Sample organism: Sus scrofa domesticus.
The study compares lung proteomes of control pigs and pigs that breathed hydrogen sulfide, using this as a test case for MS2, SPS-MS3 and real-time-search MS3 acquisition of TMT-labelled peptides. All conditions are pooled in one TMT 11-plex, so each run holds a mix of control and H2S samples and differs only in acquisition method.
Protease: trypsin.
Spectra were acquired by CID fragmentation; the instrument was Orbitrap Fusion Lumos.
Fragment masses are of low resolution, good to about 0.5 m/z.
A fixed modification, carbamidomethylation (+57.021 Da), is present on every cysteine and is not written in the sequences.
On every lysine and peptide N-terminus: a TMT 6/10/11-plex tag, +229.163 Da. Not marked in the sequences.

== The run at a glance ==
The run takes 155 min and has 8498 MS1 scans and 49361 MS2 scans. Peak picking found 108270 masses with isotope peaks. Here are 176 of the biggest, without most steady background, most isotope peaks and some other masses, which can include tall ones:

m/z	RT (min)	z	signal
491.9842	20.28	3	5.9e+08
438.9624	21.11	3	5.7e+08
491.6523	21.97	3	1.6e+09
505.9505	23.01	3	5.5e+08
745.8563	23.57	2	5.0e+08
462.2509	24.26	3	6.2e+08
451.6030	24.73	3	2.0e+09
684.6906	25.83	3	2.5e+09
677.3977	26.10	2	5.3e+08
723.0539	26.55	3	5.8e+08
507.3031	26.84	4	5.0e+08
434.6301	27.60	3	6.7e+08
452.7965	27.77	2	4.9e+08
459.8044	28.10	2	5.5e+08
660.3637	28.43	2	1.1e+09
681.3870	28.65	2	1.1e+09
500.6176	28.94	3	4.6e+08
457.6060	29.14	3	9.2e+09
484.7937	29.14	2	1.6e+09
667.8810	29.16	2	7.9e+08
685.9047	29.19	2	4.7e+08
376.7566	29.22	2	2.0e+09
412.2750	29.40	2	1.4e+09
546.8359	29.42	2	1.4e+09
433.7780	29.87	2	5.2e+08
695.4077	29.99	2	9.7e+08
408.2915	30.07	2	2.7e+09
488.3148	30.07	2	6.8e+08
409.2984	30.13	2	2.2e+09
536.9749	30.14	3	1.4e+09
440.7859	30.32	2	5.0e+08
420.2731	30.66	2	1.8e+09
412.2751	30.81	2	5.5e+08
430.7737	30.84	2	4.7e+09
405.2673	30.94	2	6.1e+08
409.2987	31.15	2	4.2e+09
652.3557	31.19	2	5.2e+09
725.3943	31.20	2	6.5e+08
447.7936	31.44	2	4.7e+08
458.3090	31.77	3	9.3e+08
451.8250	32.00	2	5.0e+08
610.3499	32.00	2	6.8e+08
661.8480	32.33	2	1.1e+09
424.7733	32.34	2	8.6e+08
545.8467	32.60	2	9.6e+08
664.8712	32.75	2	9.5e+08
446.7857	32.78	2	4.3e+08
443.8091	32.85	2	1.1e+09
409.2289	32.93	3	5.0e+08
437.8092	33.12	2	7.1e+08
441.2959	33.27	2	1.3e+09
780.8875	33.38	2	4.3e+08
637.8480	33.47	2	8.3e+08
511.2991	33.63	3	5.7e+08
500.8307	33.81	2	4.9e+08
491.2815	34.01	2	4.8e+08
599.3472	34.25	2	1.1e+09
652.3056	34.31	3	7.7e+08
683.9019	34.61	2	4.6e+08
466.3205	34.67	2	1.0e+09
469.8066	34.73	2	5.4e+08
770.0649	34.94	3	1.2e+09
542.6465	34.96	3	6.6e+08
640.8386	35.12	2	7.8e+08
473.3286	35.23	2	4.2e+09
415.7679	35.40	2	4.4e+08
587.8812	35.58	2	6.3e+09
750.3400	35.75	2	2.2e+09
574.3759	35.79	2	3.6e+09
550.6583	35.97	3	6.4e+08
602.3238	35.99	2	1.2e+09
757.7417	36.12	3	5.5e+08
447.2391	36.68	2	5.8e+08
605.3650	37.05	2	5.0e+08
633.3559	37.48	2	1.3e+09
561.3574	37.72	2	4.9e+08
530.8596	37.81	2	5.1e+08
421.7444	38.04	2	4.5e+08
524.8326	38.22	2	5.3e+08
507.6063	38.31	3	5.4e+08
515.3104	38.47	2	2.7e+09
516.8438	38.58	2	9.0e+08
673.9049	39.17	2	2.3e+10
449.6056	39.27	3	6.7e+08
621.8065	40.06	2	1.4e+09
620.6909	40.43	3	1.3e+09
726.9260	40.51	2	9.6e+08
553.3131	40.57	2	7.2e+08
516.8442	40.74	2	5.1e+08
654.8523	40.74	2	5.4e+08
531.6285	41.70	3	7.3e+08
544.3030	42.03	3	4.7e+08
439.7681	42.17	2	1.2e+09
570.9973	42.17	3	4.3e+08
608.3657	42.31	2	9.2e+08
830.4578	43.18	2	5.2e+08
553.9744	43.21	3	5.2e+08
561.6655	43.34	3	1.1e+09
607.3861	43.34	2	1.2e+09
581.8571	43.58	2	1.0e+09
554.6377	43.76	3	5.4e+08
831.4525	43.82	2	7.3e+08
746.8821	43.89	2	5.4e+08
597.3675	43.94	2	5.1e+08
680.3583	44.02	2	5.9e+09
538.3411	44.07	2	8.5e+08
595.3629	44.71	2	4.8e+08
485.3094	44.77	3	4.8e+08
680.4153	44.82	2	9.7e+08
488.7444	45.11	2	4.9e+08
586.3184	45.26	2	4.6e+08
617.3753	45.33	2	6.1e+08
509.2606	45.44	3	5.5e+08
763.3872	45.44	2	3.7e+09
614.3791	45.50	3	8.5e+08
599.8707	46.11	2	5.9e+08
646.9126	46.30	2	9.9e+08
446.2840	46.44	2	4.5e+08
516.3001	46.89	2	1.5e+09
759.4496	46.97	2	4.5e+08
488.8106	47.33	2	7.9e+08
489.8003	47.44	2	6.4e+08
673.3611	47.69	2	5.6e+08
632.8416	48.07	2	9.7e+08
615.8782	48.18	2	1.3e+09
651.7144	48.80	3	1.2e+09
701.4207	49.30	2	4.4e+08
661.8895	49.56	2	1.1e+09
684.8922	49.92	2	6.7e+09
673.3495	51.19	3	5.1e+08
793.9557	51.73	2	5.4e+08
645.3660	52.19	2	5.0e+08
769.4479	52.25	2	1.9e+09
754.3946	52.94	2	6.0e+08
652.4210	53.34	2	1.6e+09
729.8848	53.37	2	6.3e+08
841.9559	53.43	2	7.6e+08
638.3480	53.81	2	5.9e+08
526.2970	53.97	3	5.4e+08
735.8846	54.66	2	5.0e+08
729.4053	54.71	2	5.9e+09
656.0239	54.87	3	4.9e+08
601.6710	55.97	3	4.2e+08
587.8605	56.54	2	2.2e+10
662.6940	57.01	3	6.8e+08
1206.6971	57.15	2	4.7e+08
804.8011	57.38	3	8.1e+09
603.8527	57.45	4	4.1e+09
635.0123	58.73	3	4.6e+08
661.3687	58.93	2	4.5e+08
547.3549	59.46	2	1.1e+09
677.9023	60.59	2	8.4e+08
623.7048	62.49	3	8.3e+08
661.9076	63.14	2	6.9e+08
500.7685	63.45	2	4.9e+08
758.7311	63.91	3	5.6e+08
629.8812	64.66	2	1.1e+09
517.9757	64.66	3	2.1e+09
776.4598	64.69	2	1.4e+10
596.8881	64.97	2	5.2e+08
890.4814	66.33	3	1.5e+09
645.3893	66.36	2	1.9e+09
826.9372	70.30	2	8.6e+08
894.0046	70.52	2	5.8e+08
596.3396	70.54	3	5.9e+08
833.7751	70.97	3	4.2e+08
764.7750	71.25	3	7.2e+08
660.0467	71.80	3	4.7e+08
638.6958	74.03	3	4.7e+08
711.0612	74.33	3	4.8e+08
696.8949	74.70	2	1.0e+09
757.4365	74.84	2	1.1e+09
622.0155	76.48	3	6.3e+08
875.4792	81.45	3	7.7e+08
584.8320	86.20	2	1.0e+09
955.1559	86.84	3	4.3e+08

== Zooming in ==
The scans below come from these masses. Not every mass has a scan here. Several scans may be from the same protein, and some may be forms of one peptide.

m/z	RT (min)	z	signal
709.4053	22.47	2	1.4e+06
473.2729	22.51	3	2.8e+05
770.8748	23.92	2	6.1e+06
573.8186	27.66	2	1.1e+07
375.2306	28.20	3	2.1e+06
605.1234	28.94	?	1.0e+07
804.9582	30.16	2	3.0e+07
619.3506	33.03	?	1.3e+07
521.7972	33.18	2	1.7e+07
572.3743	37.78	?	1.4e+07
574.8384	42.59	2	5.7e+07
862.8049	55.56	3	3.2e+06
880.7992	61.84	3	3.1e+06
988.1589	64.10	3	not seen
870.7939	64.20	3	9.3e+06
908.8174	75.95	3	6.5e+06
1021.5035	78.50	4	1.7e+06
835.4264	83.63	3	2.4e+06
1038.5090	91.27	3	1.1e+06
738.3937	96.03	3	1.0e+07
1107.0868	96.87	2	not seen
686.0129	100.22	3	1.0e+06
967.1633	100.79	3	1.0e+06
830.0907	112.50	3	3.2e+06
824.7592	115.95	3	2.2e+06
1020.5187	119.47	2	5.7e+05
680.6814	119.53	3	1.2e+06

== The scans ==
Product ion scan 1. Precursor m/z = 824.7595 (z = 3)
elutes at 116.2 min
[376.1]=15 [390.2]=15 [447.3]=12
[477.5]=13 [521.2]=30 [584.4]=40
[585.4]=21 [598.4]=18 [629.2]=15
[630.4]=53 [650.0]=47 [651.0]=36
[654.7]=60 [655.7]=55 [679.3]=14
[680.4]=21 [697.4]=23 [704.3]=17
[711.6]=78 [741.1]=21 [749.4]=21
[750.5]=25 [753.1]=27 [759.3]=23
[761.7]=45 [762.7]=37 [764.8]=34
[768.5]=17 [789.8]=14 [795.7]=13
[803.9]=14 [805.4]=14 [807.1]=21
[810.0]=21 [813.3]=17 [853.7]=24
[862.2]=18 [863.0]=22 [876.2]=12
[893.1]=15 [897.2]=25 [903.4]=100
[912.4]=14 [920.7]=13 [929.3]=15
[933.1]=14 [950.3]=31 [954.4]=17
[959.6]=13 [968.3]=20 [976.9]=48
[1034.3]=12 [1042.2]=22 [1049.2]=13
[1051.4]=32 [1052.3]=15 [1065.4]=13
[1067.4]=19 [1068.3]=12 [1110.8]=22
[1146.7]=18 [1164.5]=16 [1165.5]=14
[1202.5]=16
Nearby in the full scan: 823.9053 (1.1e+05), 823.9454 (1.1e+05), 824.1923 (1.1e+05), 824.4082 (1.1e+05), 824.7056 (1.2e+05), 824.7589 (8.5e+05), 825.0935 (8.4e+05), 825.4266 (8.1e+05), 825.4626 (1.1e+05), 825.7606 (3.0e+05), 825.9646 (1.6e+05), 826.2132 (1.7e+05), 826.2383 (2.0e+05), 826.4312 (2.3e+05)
Possible sequences:
1. DDAVPNLIQLITNSVEMHAY, probability 99%
Protein: AP-1 complex subunit gamma (AP1G1, A0A4X1SLQ9)
Peak labels:
ion	m/z
y3	390.2
y4	521.2
y5	650.0
y6	749.4
y8	950.3
y9	1051.4
y10	1164.5
b4	630.4
b7	954.4
b8	1067.4
b10²⁺	654.7
b11²⁺	711.6
b12²⁺	761.7
b16²⁺	976.9
b17²⁺	1042.2
b18²⁺	1110.8
b12-H2O²⁺	753.1
y9 M+1	1052.3
b8 M+1	1068.3
y10 M+1	1165.5

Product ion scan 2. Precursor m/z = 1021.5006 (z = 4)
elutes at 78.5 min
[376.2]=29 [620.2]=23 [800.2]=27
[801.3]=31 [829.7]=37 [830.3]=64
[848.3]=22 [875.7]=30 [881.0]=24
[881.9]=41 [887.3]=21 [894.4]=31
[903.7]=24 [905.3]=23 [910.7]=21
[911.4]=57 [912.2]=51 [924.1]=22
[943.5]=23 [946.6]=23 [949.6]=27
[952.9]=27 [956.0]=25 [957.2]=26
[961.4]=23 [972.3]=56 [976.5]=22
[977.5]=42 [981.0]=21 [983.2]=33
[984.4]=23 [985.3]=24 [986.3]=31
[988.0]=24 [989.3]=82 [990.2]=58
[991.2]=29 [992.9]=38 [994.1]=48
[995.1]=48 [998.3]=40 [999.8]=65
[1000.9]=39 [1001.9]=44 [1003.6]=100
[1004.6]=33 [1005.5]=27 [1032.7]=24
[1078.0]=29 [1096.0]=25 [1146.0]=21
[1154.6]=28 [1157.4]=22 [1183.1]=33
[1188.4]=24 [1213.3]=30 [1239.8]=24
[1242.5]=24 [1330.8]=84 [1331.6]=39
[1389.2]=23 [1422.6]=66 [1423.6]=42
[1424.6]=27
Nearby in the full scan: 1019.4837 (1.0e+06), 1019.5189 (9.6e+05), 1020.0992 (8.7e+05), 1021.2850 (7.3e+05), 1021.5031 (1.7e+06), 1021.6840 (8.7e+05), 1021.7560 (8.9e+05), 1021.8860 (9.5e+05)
Possible sequences:
1. EPGVDALPELGDPPPQ(+0.98)GPVSLEPPVAAESTEEGADTER, probability 25%
2. EPGVDALPELGDPPPQGPVSLEPPVAAESTEEGADTER as its M+1 isotope, probability 5%
3. EPGVDALPELGDPPPQGPVSLEPPVAAESTEEGADTER(+0.98), probability 5%
Protein: Rho guanine nucleotide exchange factor 1 (ARHGEF1, A0A4X1SG16), if the peptide is right
Peak labels for the first candidate:
ion	m/z
b7	911.4
b12	1422.6
b22²⁺	1213.3
b12 M+1	1423.6

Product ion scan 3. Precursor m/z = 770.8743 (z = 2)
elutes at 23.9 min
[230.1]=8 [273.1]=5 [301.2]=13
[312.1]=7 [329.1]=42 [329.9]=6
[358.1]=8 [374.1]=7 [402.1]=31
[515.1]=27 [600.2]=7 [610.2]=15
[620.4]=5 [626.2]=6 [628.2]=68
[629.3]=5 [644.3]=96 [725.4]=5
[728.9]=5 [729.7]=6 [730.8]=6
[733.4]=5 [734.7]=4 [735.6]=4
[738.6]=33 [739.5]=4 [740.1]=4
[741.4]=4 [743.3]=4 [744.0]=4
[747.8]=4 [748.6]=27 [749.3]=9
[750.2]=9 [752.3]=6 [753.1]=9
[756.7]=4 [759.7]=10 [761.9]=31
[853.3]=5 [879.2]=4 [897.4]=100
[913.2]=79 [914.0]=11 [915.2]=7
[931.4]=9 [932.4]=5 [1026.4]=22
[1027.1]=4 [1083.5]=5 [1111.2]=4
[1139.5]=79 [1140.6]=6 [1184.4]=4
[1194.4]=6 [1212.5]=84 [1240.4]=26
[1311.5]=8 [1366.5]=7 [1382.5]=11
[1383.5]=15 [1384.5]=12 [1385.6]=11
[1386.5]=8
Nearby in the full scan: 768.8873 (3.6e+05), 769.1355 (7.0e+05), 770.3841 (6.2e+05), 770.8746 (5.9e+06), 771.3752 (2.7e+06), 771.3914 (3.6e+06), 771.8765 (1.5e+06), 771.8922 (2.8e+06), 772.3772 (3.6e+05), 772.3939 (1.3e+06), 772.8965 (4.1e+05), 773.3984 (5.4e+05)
Possible sequences:
1. ATPEPGDEGEPGR, probability 99%
Protein: Rho guanine nucleotide exchange factor 1 (ARHGEF1, A0A4X1SG16)
Peak labels:
ion	m/z
y3	329.1
y5	515.1
y6	644.3
y9	913.2
y11	1139.5
y12	1240.4
b1	301.2
b2	402.1
b4	628.2
b5	725.4
b7	897.4
b8	1026.4
b9	1083.5
b10	1212.5
b12	1366.5
y3-NH3	312.1
y6-H2O	626.2
b4-H2O	610.2
b10-H2O	1194.4
a1	273.1
a2	374.1
a4	600.2
a10	1184.4
parent-H2O²⁺	761.9
b4 M+1	629.3
y11 M+1	1140.6

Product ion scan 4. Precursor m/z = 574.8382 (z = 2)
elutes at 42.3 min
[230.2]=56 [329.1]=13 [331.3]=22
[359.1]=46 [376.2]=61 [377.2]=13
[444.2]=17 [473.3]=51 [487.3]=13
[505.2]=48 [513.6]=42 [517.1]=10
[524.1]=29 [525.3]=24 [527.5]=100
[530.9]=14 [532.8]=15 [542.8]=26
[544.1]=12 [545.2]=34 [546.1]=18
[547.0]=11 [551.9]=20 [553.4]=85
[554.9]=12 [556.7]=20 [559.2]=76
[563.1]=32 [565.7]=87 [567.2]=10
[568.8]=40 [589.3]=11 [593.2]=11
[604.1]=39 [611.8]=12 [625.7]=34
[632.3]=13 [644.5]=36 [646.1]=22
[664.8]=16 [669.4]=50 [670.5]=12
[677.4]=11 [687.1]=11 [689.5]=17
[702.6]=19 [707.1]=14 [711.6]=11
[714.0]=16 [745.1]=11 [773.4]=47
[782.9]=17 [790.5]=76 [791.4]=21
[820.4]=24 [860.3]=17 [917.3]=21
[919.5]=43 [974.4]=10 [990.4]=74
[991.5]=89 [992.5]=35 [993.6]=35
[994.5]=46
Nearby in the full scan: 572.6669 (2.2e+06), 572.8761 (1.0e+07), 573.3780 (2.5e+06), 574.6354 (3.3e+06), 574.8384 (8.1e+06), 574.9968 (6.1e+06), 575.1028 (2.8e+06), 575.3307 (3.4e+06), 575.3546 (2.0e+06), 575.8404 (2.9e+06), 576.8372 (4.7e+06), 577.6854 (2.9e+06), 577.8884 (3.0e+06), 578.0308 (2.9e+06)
Possible sequences: no reliable match

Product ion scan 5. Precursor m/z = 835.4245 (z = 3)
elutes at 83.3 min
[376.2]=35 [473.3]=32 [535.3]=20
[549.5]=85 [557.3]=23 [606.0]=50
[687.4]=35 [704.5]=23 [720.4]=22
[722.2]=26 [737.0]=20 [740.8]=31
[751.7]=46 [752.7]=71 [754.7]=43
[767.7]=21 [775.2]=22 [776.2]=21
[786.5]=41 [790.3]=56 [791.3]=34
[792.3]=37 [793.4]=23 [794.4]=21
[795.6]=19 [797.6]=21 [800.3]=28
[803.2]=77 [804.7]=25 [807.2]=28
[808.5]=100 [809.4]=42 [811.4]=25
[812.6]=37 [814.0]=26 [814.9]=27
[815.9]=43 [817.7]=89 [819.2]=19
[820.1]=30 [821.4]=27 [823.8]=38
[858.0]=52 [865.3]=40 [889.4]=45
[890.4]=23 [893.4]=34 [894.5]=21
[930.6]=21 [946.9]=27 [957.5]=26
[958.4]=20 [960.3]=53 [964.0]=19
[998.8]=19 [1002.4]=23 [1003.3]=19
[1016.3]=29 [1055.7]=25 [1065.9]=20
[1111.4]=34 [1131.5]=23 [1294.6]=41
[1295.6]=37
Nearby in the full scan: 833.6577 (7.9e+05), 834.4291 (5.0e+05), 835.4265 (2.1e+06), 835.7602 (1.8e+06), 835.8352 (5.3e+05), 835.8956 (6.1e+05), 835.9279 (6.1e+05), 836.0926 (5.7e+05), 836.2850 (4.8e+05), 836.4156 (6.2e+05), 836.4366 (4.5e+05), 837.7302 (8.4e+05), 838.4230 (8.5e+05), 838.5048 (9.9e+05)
Possible sequences:
1. TWDQEAHIYELVAQTVSER, probability 99%
Protein: Rho guanine nucleotide exchange factor 1 (ARHGEF1, A0A4X1SG16)
Peak labels:
ion	m/z
y7	790.3
y9	1002.4
y10	1131.5
y11	1294.6
y12²⁺	704.5
b6	960.3
b7²⁺	549.5
b8²⁺	606.0
b9²⁺	687.4
b10²⁺	751.7
b12²⁺	858.0
b13²⁺	893.4
b14²⁺	957.5
y10-H2O²⁺	557.3
y14²⁺ or b11²⁺	808.5
y8 or b5	889.4
y7 M+1	791.3
y11 M+1	1295.6

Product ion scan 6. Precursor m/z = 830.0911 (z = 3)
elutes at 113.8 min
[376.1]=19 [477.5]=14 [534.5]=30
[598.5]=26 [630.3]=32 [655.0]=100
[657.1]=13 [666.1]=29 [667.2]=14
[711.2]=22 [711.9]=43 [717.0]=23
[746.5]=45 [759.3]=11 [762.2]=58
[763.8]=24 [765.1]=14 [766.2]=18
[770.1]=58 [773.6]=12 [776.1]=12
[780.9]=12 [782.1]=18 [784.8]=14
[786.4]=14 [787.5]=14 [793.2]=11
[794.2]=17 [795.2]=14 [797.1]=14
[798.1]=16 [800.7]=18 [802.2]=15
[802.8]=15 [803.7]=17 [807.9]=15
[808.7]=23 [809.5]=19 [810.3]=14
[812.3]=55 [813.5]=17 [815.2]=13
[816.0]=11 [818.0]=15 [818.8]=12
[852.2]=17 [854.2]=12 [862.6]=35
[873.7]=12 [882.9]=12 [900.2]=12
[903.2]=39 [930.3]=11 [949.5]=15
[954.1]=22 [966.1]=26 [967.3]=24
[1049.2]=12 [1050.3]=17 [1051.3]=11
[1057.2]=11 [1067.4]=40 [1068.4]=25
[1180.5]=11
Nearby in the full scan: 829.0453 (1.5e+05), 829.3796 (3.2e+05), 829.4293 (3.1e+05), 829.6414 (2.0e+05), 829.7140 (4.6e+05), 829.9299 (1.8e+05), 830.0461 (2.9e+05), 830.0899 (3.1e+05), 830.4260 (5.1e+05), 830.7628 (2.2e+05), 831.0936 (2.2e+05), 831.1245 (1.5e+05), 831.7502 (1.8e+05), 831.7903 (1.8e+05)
Relative to scan 1, this peptide measures about 15.99 Da heavier. Recurring here: that scan's b4, b10²⁺ and b12²⁺. Moved by the same mass: that scan's y5 to 666.1, y8 to 966.1, y10 to 1180.5.
Possible sequences:
1. DDAVPNLIQLITNSVEM(+15.99)HAY, probability 90%
Protein: AP-1 complex subunit gamma (AP1G1, A0A4X1SLQ9)
Peak labels:
ion	m/z
y5	666.1
y7	852.2
y8	966.1
y10	1180.5
b4	630.3
b10²⁺	655.0
b12²⁺	762.2
b14²⁺	862.6
b15-H2O²⁺	903.2
y12²⁺ or b11²⁺	711.2
y9 or b8	1067.4
y5 M+1	667.2

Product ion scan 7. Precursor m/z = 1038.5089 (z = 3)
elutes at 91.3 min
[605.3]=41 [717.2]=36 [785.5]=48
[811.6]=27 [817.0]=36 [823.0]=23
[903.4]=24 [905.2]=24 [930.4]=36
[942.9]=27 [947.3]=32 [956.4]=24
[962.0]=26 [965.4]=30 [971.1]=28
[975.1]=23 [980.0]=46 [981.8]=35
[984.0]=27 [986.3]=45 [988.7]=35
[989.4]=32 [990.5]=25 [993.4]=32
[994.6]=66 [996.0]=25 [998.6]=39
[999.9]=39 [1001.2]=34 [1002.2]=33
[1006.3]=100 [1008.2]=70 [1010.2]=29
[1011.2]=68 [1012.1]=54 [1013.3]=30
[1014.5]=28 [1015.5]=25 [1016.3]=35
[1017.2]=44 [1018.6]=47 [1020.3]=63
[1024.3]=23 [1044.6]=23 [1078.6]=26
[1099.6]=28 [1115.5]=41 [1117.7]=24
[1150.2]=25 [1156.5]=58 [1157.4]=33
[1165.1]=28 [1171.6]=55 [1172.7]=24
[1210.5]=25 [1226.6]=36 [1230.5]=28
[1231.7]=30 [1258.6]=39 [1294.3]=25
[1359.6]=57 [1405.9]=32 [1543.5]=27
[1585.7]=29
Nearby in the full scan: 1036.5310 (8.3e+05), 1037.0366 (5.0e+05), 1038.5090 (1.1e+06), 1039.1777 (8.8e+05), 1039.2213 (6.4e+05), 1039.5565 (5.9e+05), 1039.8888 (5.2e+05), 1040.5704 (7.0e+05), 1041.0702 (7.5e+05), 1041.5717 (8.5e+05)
Possible sequences:
1. YLVPDLVQEYIEEHGLYSSESEER, probability 90%
Protein: Nicotinamide-nucleotide adenylyltransferase (A0A8D1GF17)
Peak labels:
ion	m/z
y8	986.3
y10	1156.5
b3	605.3
b6	930.4
b14²⁺	980.0
b15²⁺	1008.2
b22²⁺	1405.9
y10 M+1	1157.4

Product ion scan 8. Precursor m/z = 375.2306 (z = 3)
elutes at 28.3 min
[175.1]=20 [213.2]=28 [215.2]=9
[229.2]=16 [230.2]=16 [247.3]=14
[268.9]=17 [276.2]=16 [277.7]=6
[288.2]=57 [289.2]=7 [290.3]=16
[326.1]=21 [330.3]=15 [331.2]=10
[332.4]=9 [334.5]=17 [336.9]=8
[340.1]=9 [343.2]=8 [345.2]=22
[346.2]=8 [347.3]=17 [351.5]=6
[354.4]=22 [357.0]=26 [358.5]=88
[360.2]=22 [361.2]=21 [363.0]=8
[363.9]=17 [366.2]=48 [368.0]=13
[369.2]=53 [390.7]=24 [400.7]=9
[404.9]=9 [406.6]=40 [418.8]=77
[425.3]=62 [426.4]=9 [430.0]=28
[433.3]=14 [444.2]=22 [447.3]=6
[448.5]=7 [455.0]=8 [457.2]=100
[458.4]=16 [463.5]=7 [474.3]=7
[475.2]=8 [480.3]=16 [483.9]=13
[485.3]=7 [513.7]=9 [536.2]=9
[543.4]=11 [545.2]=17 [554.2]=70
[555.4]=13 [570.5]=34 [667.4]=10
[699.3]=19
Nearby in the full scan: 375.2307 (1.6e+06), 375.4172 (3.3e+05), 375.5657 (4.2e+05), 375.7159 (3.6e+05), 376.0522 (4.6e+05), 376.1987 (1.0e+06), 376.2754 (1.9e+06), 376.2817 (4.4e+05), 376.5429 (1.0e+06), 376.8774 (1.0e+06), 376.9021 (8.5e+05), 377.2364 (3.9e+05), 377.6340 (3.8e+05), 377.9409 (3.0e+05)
Possible sequences:
1. QVLEHIR, probability 90%
2. QVLEHLR, probability 10%
Protein: Ribosomal protein S6 kinase alpha-5 (RPS6KA5, A0A4X1STI8)
Peak labels for the first candidate:
ion	m/z
y1	175.1
y2	288.2
y3	425.3
y4	554.2
y4²⁺	277.7
y5	667.4
y5²⁺	334.5
b1	358.5
b2	457.2
b3	570.5
b4	699.3
b5²⁺	418.8
b6²⁺	475.2
a1	330.3
parent-H2O³⁺	369.2
y3 M+1	426.4
b2 M+1	458.4
y4 M+1	555.4

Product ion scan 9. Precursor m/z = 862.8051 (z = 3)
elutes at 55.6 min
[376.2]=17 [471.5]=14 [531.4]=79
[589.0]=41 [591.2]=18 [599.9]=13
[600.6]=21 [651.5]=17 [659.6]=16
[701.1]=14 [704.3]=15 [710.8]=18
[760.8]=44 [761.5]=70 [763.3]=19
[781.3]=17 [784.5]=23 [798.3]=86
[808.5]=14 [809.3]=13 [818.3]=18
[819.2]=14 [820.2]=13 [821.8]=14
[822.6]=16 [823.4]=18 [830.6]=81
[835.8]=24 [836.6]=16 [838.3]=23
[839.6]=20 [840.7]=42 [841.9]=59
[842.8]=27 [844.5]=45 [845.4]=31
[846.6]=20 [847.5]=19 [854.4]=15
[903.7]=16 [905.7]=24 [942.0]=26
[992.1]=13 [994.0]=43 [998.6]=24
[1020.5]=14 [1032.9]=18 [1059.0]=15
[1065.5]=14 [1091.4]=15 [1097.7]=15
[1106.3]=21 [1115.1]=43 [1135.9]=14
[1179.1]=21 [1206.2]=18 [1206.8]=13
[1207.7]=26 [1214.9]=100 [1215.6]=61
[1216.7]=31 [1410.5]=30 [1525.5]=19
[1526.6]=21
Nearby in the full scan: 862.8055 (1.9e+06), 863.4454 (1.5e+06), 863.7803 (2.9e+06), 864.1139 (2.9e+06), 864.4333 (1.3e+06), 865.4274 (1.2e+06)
Possible sequences:
1. QLEYQQFEDDKLSQK, probability 99%
Protein: Protein 4.1 (EPB41L3, A0A8D0YFL2)
Peak labels:
ion	m/z
y1	376.2
y3	591.2
y4	704.3
y5²⁺	531.4
y6²⁺	589.0
y8²⁺	710.8
y9²⁺	784.5
y12²⁺	994.0
y13²⁺	1059.0
y14²⁺	1115.1
b2	471.5
b9	1410.5
b10	1525.5
b11²⁺	942.0
b12²⁺	998.6
y10-H2O²⁺	839.6
b4 or b10²⁺	763.3
b14²⁺ or y14-H2O²⁺	1106.3
b10 M+1	1526.6

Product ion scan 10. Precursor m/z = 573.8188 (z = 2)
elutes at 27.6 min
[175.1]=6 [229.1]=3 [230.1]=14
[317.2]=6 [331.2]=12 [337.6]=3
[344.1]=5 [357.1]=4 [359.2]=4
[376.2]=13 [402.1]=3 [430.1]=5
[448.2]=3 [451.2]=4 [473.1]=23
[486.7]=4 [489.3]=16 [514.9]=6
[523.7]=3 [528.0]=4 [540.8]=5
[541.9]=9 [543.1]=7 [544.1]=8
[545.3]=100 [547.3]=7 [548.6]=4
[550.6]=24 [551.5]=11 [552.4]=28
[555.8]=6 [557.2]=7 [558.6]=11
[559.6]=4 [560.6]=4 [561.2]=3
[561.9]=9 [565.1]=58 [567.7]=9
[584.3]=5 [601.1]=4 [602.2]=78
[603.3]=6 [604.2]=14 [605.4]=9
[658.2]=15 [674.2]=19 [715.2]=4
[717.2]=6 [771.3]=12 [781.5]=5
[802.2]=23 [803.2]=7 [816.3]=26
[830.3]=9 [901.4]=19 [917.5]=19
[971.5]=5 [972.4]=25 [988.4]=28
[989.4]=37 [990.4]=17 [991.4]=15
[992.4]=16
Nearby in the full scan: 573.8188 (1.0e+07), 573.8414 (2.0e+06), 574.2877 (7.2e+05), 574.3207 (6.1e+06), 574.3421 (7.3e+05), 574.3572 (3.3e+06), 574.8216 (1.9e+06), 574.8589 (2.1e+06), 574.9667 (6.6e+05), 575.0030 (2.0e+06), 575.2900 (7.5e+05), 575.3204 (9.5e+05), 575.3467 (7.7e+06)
Possible sequences:
1. SLDEQVAR, probability 99%
Protein: Envoplakin (EVPL, A0A8D0S2A0)
Peak labels:
ion	m/z
y1	175.1
y4	473.1
y5	602.2
y6	717.2
y6²⁺	359.2
y7	830.3
b1	317.2
b2	430.1
b3	545.3
b4	674.2
b5	802.2
b6	901.4
b7	972.4
y5-H2O	584.3
a2	402.1
parent-H2O²⁺	565.1
y5 M+1	603.3
b5 M+1	803.2

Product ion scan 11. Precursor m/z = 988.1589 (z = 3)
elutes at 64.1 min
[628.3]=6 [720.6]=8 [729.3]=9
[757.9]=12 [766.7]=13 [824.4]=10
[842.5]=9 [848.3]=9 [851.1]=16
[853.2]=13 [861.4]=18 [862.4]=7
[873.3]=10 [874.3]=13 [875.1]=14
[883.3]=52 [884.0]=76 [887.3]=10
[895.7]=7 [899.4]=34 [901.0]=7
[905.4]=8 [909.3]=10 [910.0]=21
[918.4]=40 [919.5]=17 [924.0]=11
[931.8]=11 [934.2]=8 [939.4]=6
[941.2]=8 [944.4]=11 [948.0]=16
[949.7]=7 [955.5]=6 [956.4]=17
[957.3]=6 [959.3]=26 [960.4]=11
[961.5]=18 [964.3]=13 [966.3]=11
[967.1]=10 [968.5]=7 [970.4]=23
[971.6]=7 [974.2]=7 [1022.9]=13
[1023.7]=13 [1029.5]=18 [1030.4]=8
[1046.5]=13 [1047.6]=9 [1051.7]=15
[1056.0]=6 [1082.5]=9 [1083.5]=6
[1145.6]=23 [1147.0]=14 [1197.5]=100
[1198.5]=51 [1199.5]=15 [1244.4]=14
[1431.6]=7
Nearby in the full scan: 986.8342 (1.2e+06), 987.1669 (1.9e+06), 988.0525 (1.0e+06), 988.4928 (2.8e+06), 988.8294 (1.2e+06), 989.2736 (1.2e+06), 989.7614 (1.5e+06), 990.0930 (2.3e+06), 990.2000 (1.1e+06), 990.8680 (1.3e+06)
Possible sequences:
1. YTLMDNDDPHTWVVQGPTGETK, probability 99%
Protein: Envoplakin (EVPL, A0A8D0S2A0)
Peak labels:
ion	m/z
y6	861.4
y7	918.4
y8	1046.5
y9	1145.6
y14²⁺	883.3
y15²⁺	941.2
b5	853.2
b7	1082.5
b8	1197.5
b10	1431.6
b13²⁺	909.3
b15²⁺	1022.9
b16²⁺	1051.7
y8-NH3	1029.5
a6	939.4
b11²⁺ or y12²⁺	766.7
y6 M+1	862.4
y7 M+1	919.5
y8-NH3 M+1	1030.4
y8 M+1	1047.6
b7 M+1	1083.5
b8 M+1	1198.5

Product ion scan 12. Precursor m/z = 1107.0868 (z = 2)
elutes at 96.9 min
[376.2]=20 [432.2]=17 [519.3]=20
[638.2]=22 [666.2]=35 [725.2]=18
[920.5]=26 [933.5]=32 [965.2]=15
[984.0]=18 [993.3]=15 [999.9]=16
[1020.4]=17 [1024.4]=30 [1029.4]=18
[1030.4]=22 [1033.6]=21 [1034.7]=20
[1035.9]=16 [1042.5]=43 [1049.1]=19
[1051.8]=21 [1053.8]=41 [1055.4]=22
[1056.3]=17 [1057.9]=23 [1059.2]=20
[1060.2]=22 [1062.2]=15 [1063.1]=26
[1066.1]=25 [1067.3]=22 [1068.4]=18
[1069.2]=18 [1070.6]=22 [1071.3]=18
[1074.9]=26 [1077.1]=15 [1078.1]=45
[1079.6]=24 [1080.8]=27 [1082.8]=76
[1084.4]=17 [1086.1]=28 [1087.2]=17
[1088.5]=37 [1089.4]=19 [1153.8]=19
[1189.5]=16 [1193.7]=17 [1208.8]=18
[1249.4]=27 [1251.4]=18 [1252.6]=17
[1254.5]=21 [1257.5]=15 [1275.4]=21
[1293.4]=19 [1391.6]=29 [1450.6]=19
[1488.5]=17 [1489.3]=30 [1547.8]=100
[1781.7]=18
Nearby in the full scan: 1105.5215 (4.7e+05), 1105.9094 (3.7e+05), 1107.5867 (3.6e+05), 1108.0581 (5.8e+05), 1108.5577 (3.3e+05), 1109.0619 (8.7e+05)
Possible sequences:
1. SDSFPPVTEWLWYK, probability 99%
Protein: Basigin (BSG, A0A0B8RT65)
Peak labels:
ion	m/z
y1	376.2
y3	725.2
y5	1024.4
y7	1254.5
y9	1450.6
y10	1547.8
y12	1781.7
b2	432.2
b3	519.3
b4	666.2
b9	1189.5
b11	1488.5
b8-H2O	1042.5
a4	638.2

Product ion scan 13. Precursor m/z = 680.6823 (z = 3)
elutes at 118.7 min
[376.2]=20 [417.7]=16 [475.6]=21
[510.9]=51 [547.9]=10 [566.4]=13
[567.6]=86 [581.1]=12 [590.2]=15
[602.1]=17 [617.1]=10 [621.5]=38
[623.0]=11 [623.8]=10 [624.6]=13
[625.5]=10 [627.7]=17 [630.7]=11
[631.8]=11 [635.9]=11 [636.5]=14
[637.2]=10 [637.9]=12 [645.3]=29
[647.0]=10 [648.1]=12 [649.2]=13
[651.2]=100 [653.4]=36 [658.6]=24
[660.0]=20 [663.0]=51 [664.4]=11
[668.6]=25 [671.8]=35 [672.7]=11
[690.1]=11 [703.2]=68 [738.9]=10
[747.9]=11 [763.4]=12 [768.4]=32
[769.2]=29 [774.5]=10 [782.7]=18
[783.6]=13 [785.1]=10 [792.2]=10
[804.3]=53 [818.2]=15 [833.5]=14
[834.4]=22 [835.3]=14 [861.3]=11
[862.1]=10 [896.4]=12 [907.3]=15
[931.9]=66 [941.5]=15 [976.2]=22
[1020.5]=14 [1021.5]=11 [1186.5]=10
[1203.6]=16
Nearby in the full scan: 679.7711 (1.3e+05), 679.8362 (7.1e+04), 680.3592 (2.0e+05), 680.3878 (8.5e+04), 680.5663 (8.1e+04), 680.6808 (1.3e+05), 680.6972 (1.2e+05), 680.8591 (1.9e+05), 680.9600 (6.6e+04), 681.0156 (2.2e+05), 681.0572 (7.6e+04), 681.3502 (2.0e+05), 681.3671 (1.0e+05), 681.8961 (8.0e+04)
Possible sequences:
1. LASYVAWIDGVMADSAAA, probability 90%
Protein: Complement factor D (CFD, P51779)
Peak labels:
ion	m/z
y9	792.2
y10	907.3
b4	664.4
b5	763.4
b6	834.4
b10²⁺	653.4
b11²⁺	703.2
b12²⁺	768.4
b13²⁺	804.3
b17²⁺	976.2
b7²⁺ or y11²⁺	510.9
b7 or y11	1020.5
b6 M+1	835.3

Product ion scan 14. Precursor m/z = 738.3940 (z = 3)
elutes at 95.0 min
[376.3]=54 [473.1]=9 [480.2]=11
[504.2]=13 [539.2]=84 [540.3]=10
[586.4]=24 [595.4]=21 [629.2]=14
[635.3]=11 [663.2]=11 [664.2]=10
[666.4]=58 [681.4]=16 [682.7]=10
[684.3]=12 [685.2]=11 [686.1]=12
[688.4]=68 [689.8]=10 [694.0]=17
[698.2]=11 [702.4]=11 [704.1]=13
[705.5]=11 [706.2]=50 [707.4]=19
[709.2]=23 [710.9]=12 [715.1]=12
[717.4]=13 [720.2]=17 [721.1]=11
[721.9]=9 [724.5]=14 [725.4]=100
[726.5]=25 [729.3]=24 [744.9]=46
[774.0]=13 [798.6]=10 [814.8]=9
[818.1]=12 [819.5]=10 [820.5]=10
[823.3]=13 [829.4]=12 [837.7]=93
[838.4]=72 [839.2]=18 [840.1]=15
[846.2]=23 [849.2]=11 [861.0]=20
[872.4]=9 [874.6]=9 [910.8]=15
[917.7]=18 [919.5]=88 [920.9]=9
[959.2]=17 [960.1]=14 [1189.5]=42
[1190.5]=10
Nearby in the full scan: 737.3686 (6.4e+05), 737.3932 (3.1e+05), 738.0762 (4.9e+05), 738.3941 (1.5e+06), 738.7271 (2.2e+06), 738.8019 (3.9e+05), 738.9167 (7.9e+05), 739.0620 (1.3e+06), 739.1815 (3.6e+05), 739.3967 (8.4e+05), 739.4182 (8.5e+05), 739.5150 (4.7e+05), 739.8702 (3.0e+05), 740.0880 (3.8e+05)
Same neutral mass as scan 12, in a different charge state, but 2 min earlier. Recurring here: scan 12's b4, b9, y1 and y3.
Possible sequences:
1. SDSFPPVTEWLWYK, probability 99%
Protein: Basigin (BSG, A0A0B8RT65)
Peak labels:
ion	m/z
y1	376.3
y2	539.2
y3	725.4
y4	838.4
b4	666.4
b7²⁺	480.2
b9	1189.5
b9²⁺	595.4
b10²⁺	688.4
b11²⁺	744.9
b12²⁺	837.7
b13²⁺	919.5
b9-H2O²⁺	586.4
y2 M+1	540.3
y3 M+1	726.5
y4 M+1	839.2
b9 M+1	1190.5

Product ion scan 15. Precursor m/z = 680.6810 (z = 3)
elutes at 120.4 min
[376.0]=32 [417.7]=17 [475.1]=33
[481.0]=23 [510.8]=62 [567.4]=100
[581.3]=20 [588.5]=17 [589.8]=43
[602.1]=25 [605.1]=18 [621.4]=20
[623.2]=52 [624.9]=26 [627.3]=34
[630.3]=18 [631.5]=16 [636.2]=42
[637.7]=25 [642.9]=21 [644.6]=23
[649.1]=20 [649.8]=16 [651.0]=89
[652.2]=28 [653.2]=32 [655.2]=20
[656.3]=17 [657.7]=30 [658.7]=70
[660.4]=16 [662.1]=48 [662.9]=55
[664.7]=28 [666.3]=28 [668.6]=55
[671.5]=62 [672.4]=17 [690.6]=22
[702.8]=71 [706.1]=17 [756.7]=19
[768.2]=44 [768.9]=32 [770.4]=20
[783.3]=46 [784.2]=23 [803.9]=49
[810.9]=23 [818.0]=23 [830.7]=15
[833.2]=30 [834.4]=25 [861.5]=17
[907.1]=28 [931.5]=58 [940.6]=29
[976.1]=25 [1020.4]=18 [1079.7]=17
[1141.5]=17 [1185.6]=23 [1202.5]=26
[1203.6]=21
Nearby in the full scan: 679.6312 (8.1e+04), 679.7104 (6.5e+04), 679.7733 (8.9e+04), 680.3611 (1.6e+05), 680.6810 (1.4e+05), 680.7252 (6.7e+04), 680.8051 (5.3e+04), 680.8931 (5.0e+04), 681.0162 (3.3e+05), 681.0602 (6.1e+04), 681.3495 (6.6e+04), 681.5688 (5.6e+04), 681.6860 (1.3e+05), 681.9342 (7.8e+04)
Same precursor as scan 13, but 2 min later. Shared peaks include scan 13's b10²⁺, b11²⁺, b12²⁺, b13²⁺ and b17²⁺.
Possible sequences:
1. LASYVAWIDGVMADSAAA, probability 90%
Protein: Complement factor D (CFD, P51779)
Peak labels:
ion	m/z
y7	636.2
b9²⁺	624.9
b10²⁺	653.2
b11²⁺	702.8
b12²⁺	768.2
b13²⁺	803.9
b14²⁺	861.5
b16²⁺	940.6
b17²⁺	976.1
b10-H2O²⁺	644.6
b16-H2O²⁺	931.5
y11 or b7	1020.4

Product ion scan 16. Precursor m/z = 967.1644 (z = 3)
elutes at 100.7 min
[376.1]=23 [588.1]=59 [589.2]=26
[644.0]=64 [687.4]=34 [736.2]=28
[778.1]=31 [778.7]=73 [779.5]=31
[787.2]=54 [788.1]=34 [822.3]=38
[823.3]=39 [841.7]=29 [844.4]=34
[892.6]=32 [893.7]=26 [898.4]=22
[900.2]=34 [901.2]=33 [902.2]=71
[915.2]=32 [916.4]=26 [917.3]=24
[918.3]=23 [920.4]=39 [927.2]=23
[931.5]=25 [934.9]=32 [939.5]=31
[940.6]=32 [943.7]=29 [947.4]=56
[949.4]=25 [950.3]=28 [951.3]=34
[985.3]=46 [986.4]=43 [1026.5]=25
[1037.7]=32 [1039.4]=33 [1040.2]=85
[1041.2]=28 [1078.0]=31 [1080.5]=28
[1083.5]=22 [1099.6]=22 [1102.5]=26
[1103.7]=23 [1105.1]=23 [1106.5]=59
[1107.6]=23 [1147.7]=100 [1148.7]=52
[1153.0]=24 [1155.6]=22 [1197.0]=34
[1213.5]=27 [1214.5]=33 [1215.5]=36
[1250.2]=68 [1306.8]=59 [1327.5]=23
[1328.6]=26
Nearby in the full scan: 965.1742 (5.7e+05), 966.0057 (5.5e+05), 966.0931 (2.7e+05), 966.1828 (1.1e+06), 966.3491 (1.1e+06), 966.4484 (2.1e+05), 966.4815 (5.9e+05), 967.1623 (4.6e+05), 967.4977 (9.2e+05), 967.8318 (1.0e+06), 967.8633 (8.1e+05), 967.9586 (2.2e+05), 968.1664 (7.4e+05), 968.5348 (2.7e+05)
Possible sequences:
1. ATGVTQQDANASSLLDIYSFWLNR, probability 90%
Protein: Nucleolar and coiled-body phosphoprotein 1 isoform 3 (A0A480HP04)
Peak labels:
ion	m/z
y4	588.1
y6	822.3
y7	985.3
y9	1213.5
y15²⁺	900.2
b10	1215.5
b12²⁺	687.4
b15²⁺	844.4
b18²⁺	1039.4
b7-NH3	898.4
b20-H2O²⁺	1147.7
b14²⁺ or b6	787.2
b9-H2O or b19²⁺	1083.5
y4 M+1	589.2

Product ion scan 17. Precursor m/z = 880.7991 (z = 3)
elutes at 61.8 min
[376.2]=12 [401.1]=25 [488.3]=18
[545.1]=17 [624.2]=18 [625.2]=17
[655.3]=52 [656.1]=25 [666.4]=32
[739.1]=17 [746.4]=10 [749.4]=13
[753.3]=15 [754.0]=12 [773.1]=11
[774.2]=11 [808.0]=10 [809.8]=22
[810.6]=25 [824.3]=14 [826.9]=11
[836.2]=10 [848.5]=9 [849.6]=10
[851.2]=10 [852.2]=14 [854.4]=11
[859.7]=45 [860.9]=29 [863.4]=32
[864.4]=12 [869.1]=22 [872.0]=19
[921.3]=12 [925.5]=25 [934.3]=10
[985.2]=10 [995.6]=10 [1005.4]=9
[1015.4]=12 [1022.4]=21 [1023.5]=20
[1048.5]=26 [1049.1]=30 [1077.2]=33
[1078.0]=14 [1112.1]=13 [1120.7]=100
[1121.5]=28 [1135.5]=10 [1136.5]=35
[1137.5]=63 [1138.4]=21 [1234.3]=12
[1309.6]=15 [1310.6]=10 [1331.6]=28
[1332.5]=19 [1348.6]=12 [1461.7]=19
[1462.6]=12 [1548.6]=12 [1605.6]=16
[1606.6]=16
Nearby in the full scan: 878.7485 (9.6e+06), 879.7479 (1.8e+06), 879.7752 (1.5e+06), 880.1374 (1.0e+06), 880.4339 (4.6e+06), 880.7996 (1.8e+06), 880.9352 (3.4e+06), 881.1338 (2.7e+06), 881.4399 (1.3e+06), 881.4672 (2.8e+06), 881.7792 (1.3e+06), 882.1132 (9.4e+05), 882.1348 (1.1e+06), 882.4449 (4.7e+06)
Possible sequences:
1. HISSLEVANEPVLTFTQGSPER, probability 99%
Protein: Multifunctional fusion protein (A0A8D0W9Q0)
Peak labels:
ion	m/z
y3	401.1
y4	488.3
y5	545.1
y7	774.2
y8	921.3
y9	1022.4
y10	1135.5
y12	1331.6
y12²⁺	666.4
y21²⁺	1137.5
b7	995.6
b10	1309.6
b10²⁺	655.3
b12²⁺	753.3
b13²⁺	809.8
b15²⁺	934.3
b18²⁺	1077.2
b19²⁺	1120.7
y9-NH3	1005.4
b5-H2O	749.4
b17²⁺ or b8-H2O	1048.5
b10 M+1	1310.6
y12 M+1	1332.5

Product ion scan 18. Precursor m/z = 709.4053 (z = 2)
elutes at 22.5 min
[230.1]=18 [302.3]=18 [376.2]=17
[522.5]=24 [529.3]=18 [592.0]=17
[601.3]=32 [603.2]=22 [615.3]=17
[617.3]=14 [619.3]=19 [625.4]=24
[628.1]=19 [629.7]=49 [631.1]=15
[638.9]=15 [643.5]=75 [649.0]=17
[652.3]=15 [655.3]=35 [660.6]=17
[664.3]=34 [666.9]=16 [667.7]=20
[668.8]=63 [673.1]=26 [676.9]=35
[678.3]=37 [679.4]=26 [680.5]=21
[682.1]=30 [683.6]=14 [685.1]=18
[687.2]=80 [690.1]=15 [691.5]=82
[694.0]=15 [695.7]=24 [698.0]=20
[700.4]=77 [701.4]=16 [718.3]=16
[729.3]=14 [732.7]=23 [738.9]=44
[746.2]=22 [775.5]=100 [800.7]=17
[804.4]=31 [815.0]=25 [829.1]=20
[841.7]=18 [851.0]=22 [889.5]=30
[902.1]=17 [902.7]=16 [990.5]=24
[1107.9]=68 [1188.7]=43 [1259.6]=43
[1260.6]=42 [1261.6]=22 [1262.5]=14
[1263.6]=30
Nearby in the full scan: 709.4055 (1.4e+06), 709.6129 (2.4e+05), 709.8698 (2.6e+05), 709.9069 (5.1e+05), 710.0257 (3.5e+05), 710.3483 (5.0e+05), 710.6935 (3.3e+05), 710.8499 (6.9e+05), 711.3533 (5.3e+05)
Possible sequences:
1. PTTNPNTSK, probability 99%
Protein: Cysteine and glycine-rich protein 2 (A0A8D1VNL0)
Peak labels:
ion	m/z
y1	376.2
y4	678.3
y5	775.5
y6	889.5
y7	990.5
b3	529.3
b4-H2O	625.4
a4	615.3
parent-H2O²⁺	700.4

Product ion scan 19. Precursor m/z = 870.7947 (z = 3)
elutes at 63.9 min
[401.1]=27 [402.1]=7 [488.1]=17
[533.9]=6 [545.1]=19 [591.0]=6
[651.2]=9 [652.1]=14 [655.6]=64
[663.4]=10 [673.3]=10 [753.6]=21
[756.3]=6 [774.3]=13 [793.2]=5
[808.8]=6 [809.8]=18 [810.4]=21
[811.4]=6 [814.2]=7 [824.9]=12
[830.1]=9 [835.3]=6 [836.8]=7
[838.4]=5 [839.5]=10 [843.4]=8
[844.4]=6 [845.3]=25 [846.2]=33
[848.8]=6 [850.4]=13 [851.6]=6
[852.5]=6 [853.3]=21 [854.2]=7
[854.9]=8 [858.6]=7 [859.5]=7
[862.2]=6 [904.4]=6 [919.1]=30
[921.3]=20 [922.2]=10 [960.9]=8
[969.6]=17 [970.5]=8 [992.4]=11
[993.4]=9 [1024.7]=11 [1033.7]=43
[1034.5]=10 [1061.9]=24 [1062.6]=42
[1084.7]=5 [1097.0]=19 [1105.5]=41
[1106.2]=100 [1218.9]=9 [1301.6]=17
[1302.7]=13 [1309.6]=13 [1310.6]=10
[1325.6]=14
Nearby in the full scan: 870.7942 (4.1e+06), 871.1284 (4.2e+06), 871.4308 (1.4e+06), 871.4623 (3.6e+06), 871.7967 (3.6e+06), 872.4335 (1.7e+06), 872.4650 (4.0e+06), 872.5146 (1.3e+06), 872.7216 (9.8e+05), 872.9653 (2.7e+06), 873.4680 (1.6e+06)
Possible sequences:
1. HISSLEVANEPVLAFTQGSPER, probability 99%
Protein: a variant or close relative of Multifunctional fusion protein (A0A8D0W9Q0)
Peak labels:
ion	m/z
y3	401.1
y4	488.1
y5	545.1
y6	673.3
y7	774.3
y8	921.3
y9	992.4
y10	1105.5
y12	1301.6
y12²⁺	651.2
y15²⁺	808.8
b8²⁺	533.9
b9²⁺	591.0
b10	1309.6
b10²⁺	655.6
b12²⁺	753.6
b13²⁺	810.4
b14²⁺	845.3
b15²⁺	919.1
b16²⁺	969.6
b17²⁺	1033.7
b18²⁺	1061.9
b21²⁺	1218.9
y7-H2O	756.3
y16-H2O²⁺	848.8
b17-H2O²⁺	1024.7
b19-NH3²⁺ or b19-H2O²⁺	1097.0
y3 M+1	402.1
y8 M+1	922.2
y9 M+1	993.4
y12 M+1	1302.7
b10 M+1	1310.6

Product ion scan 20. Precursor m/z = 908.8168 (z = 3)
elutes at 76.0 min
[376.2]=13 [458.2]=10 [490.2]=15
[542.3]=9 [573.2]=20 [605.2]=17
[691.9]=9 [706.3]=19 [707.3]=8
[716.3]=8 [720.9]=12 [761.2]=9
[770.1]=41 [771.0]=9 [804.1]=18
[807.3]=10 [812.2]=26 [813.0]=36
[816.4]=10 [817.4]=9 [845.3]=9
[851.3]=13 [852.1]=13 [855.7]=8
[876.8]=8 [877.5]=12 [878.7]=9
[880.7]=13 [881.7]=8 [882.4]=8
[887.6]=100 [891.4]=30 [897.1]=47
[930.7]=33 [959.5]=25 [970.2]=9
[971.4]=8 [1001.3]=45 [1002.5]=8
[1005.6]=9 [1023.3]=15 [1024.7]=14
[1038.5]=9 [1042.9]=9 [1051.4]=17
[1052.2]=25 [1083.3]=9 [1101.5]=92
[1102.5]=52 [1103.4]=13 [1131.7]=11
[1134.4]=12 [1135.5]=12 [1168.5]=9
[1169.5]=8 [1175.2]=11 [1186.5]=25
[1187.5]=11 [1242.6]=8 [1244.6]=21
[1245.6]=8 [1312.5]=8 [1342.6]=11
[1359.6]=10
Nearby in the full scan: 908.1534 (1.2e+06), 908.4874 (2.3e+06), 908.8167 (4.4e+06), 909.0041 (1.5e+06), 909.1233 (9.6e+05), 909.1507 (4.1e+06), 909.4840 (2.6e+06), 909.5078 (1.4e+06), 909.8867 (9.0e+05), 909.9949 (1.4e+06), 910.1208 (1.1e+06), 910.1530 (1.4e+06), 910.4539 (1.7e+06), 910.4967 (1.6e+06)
Possible sequences:
1. SLGLGEDSIPIAGVYDTTTDNK, probability 99%
Protein: Envoplakin (EVPL, A0A8D0S2A0)
Peak labels:
ion	m/z
y1	376.2
y2	490.2
y3	605.2
y4	706.3
y5	807.3
y7	1023.3
y8	1186.5
y10	1342.6
y13²⁺	812.2
y16²⁺	970.2
b9	1101.5
b12²⁺	691.9
b14²⁺	770.1
b17²⁺	959.5
b21²⁺	1175.2
y6-NH3	891.4
y8-H2O	1168.5
b9 M+1	1102.5
y8 M+1	1187.5

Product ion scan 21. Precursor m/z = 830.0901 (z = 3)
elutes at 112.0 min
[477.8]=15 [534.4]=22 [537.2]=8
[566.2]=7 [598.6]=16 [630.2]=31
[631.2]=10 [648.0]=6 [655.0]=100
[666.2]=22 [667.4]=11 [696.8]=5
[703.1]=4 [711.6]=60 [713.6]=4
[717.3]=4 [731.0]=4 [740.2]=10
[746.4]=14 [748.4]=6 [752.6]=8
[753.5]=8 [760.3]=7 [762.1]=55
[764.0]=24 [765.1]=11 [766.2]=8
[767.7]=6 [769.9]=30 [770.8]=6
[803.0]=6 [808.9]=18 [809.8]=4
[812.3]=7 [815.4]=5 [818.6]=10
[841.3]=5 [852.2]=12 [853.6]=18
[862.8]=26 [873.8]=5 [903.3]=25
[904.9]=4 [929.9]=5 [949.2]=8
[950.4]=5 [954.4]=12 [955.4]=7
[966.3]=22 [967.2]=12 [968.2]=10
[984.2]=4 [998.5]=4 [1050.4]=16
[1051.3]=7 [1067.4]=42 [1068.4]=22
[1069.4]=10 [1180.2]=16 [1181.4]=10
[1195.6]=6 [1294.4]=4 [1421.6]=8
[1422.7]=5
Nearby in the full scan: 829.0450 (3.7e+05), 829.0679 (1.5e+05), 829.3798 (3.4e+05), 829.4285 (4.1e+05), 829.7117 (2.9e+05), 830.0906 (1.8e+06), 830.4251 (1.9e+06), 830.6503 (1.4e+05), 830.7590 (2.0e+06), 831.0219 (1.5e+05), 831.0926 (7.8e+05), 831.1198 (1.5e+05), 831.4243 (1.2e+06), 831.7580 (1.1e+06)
Same precursor as scan 6, but 2 min earlier. Recurring here: scan 6's b4, b10²⁺, b12²⁺, b14²⁺, y5, y7, y8 and y10.
Possible sequences:
1. DDAVPNLIQLITNSVEM(+15.99)HAY, probability 98%
Protein: AP-1 complex subunit gamma (AP1G1, A0A4X1SLQ9)
Peak labels:
ion	m/z
y4	537.2
y5	666.2
y7	852.2
y8	966.3
y10	1180.2
y13²⁺	767.7
y16²⁺	929.9
b4	630.2
b6	841.3
b7	954.4
b7²⁺	477.8
b9	1195.6
b10²⁺	655.0
b12²⁺	762.1
b14²⁺	862.8
y8-NH3	949.2
b14-H2O²⁺	853.6
y9²⁺ or b8²⁺	534.4
b11²⁺ or y12²⁺	711.6
y9 or b8	1067.4
b11 or y12	1421.6
b4 M+1	631.2
y8-NH3 M+1	950.4
b7 M+1	955.4
y8 M+1	967.2

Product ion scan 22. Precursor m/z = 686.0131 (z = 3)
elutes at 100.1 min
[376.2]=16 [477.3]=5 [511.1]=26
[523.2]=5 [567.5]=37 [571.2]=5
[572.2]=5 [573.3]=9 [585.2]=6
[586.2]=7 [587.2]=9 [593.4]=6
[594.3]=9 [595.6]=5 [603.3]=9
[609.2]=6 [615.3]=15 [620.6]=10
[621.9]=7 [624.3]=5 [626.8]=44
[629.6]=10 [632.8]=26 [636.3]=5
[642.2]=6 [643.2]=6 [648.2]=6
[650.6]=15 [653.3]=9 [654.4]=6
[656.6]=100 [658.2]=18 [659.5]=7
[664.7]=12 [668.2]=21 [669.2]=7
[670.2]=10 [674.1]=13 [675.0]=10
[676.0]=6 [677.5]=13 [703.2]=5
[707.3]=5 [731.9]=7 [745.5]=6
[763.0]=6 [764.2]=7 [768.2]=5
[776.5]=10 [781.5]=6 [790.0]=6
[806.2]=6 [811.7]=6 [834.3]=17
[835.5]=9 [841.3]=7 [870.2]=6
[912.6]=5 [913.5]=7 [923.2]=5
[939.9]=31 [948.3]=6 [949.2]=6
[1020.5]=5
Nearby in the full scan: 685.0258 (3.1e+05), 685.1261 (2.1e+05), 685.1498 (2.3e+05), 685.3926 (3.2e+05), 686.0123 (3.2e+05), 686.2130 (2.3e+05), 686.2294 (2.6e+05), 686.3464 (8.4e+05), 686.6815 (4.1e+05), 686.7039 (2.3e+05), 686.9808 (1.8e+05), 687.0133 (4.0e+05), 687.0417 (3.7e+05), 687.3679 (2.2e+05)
Against scan 13, the neutral mass is about 15.99 Da heavier. The peaks in common include that scan's b6 and b10²⁺. Shifted by that mass, divided by the ion's charge: that scan's b12²⁺ to 776.5, y10 to 923.2.
Possible sequences:
1. LASYVAWIDGVM(+15.99)ADSAAA, probability 90%
Protein: Complement factor D (CFD, P51779)
Peak labels:
ion	m/z
y10	923.2
b6	834.3
b7	1020.5
b8²⁺	567.5
b10²⁺	653.3
b12²⁺	776.5
b5-H2O	745.5
b16-H2O²⁺	939.9
b6 M+1	835.5

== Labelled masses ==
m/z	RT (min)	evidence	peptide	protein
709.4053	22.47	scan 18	PTTNPNTSK	Cysteine and glycine-rich protein 2 (A0A8D1VNL0)
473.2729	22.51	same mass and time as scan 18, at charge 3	PTTNPNTSK	Cysteine and glycine-rich protein 2 (A0A8D1VNL0)
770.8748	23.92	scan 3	ATPEPGDEGEPGR	ARHGEF1
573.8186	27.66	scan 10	SLDEQVAR	EVPL
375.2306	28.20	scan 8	QVLEHIR	RPS6KA5
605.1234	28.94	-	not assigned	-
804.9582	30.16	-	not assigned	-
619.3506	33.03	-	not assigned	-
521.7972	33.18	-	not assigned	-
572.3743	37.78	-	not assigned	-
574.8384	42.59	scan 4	not assigned	-
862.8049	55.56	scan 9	QLEYQQFEDDKLSQK	EPB41L3
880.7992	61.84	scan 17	HISSLEVANEPVLTFTQGSPER	Multifunctional fusion protein (A0A8D0W9Q0)
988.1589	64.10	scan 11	YTLMDNDDPHTWVVQGPTGETK	EVPL
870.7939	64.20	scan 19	HISSLEVANEPVLAFTQGSPER	a variant or close relative of Multifunctional fusion protein (A0A8D0W9Q0)
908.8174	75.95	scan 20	SLGLGEDSIPIAGVYDTTTDNK	EVPL
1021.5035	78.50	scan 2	EPGVDALPELGDPPPQ(+0.98)GPVSLEPPVAAESTEEGADTER (only a guess)	ARHGEF1, if the peptide is right
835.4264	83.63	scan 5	TWDQEAHIYELVAQTVSER	ARHGEF1
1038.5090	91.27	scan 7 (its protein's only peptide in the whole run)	YLVPDLVQEYIEEHGLYSSESEER	Nicotinamide-nucleotide adenylyltransferase (A0A8D1GF17) (rests on one peptide)
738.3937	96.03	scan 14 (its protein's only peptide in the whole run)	SDSFPPVTEWLWYK	BSG (rests on one peptide)
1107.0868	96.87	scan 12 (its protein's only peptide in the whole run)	SDSFPPVTEWLWYK	BSG (rests on one peptide)
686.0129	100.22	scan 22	LASYVAWIDGVM(+15.99)ADSAAA	CFD
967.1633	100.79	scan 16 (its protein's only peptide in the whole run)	ATGVTQQDANASSLLDIYSFWLNR	Nucleolar and coiled-body phosphoprotein 1 isoform 3 (A0A480HP04) (rests on one peptide)
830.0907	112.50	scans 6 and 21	DDAVPNLIQLITNSVEM(+15.99)HAY	AP1G1
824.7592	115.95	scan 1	DDAVPNLIQLITNSVEMHAY	AP1G1
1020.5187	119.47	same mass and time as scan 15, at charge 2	LASYVAWIDGVMADSAAA	CFD
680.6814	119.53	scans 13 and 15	LASYVAWIDGVMADSAAA	CFD

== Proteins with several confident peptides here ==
- Scans 3 and 5: 2 peptides of Rho guanine nucleotide exchange factor 1 (ARHGEF1, A0A4X1SG16). These scans cover residues 643-655 and 1000-1018 of its 1181 residues. Scan 2 may belong here too.
- Scans 10, 11 and 20: 3 peptides of Envoplakin (EVPL, A0A8D0S2A0). These scans cover residues 437-458, 1416-1423 and 1839-1860 of its 2055 residues.
- Scans 17 and 19: 2 peptides of Multifunctional fusion protein (A0A8D0W9Q0) or of its close relatives.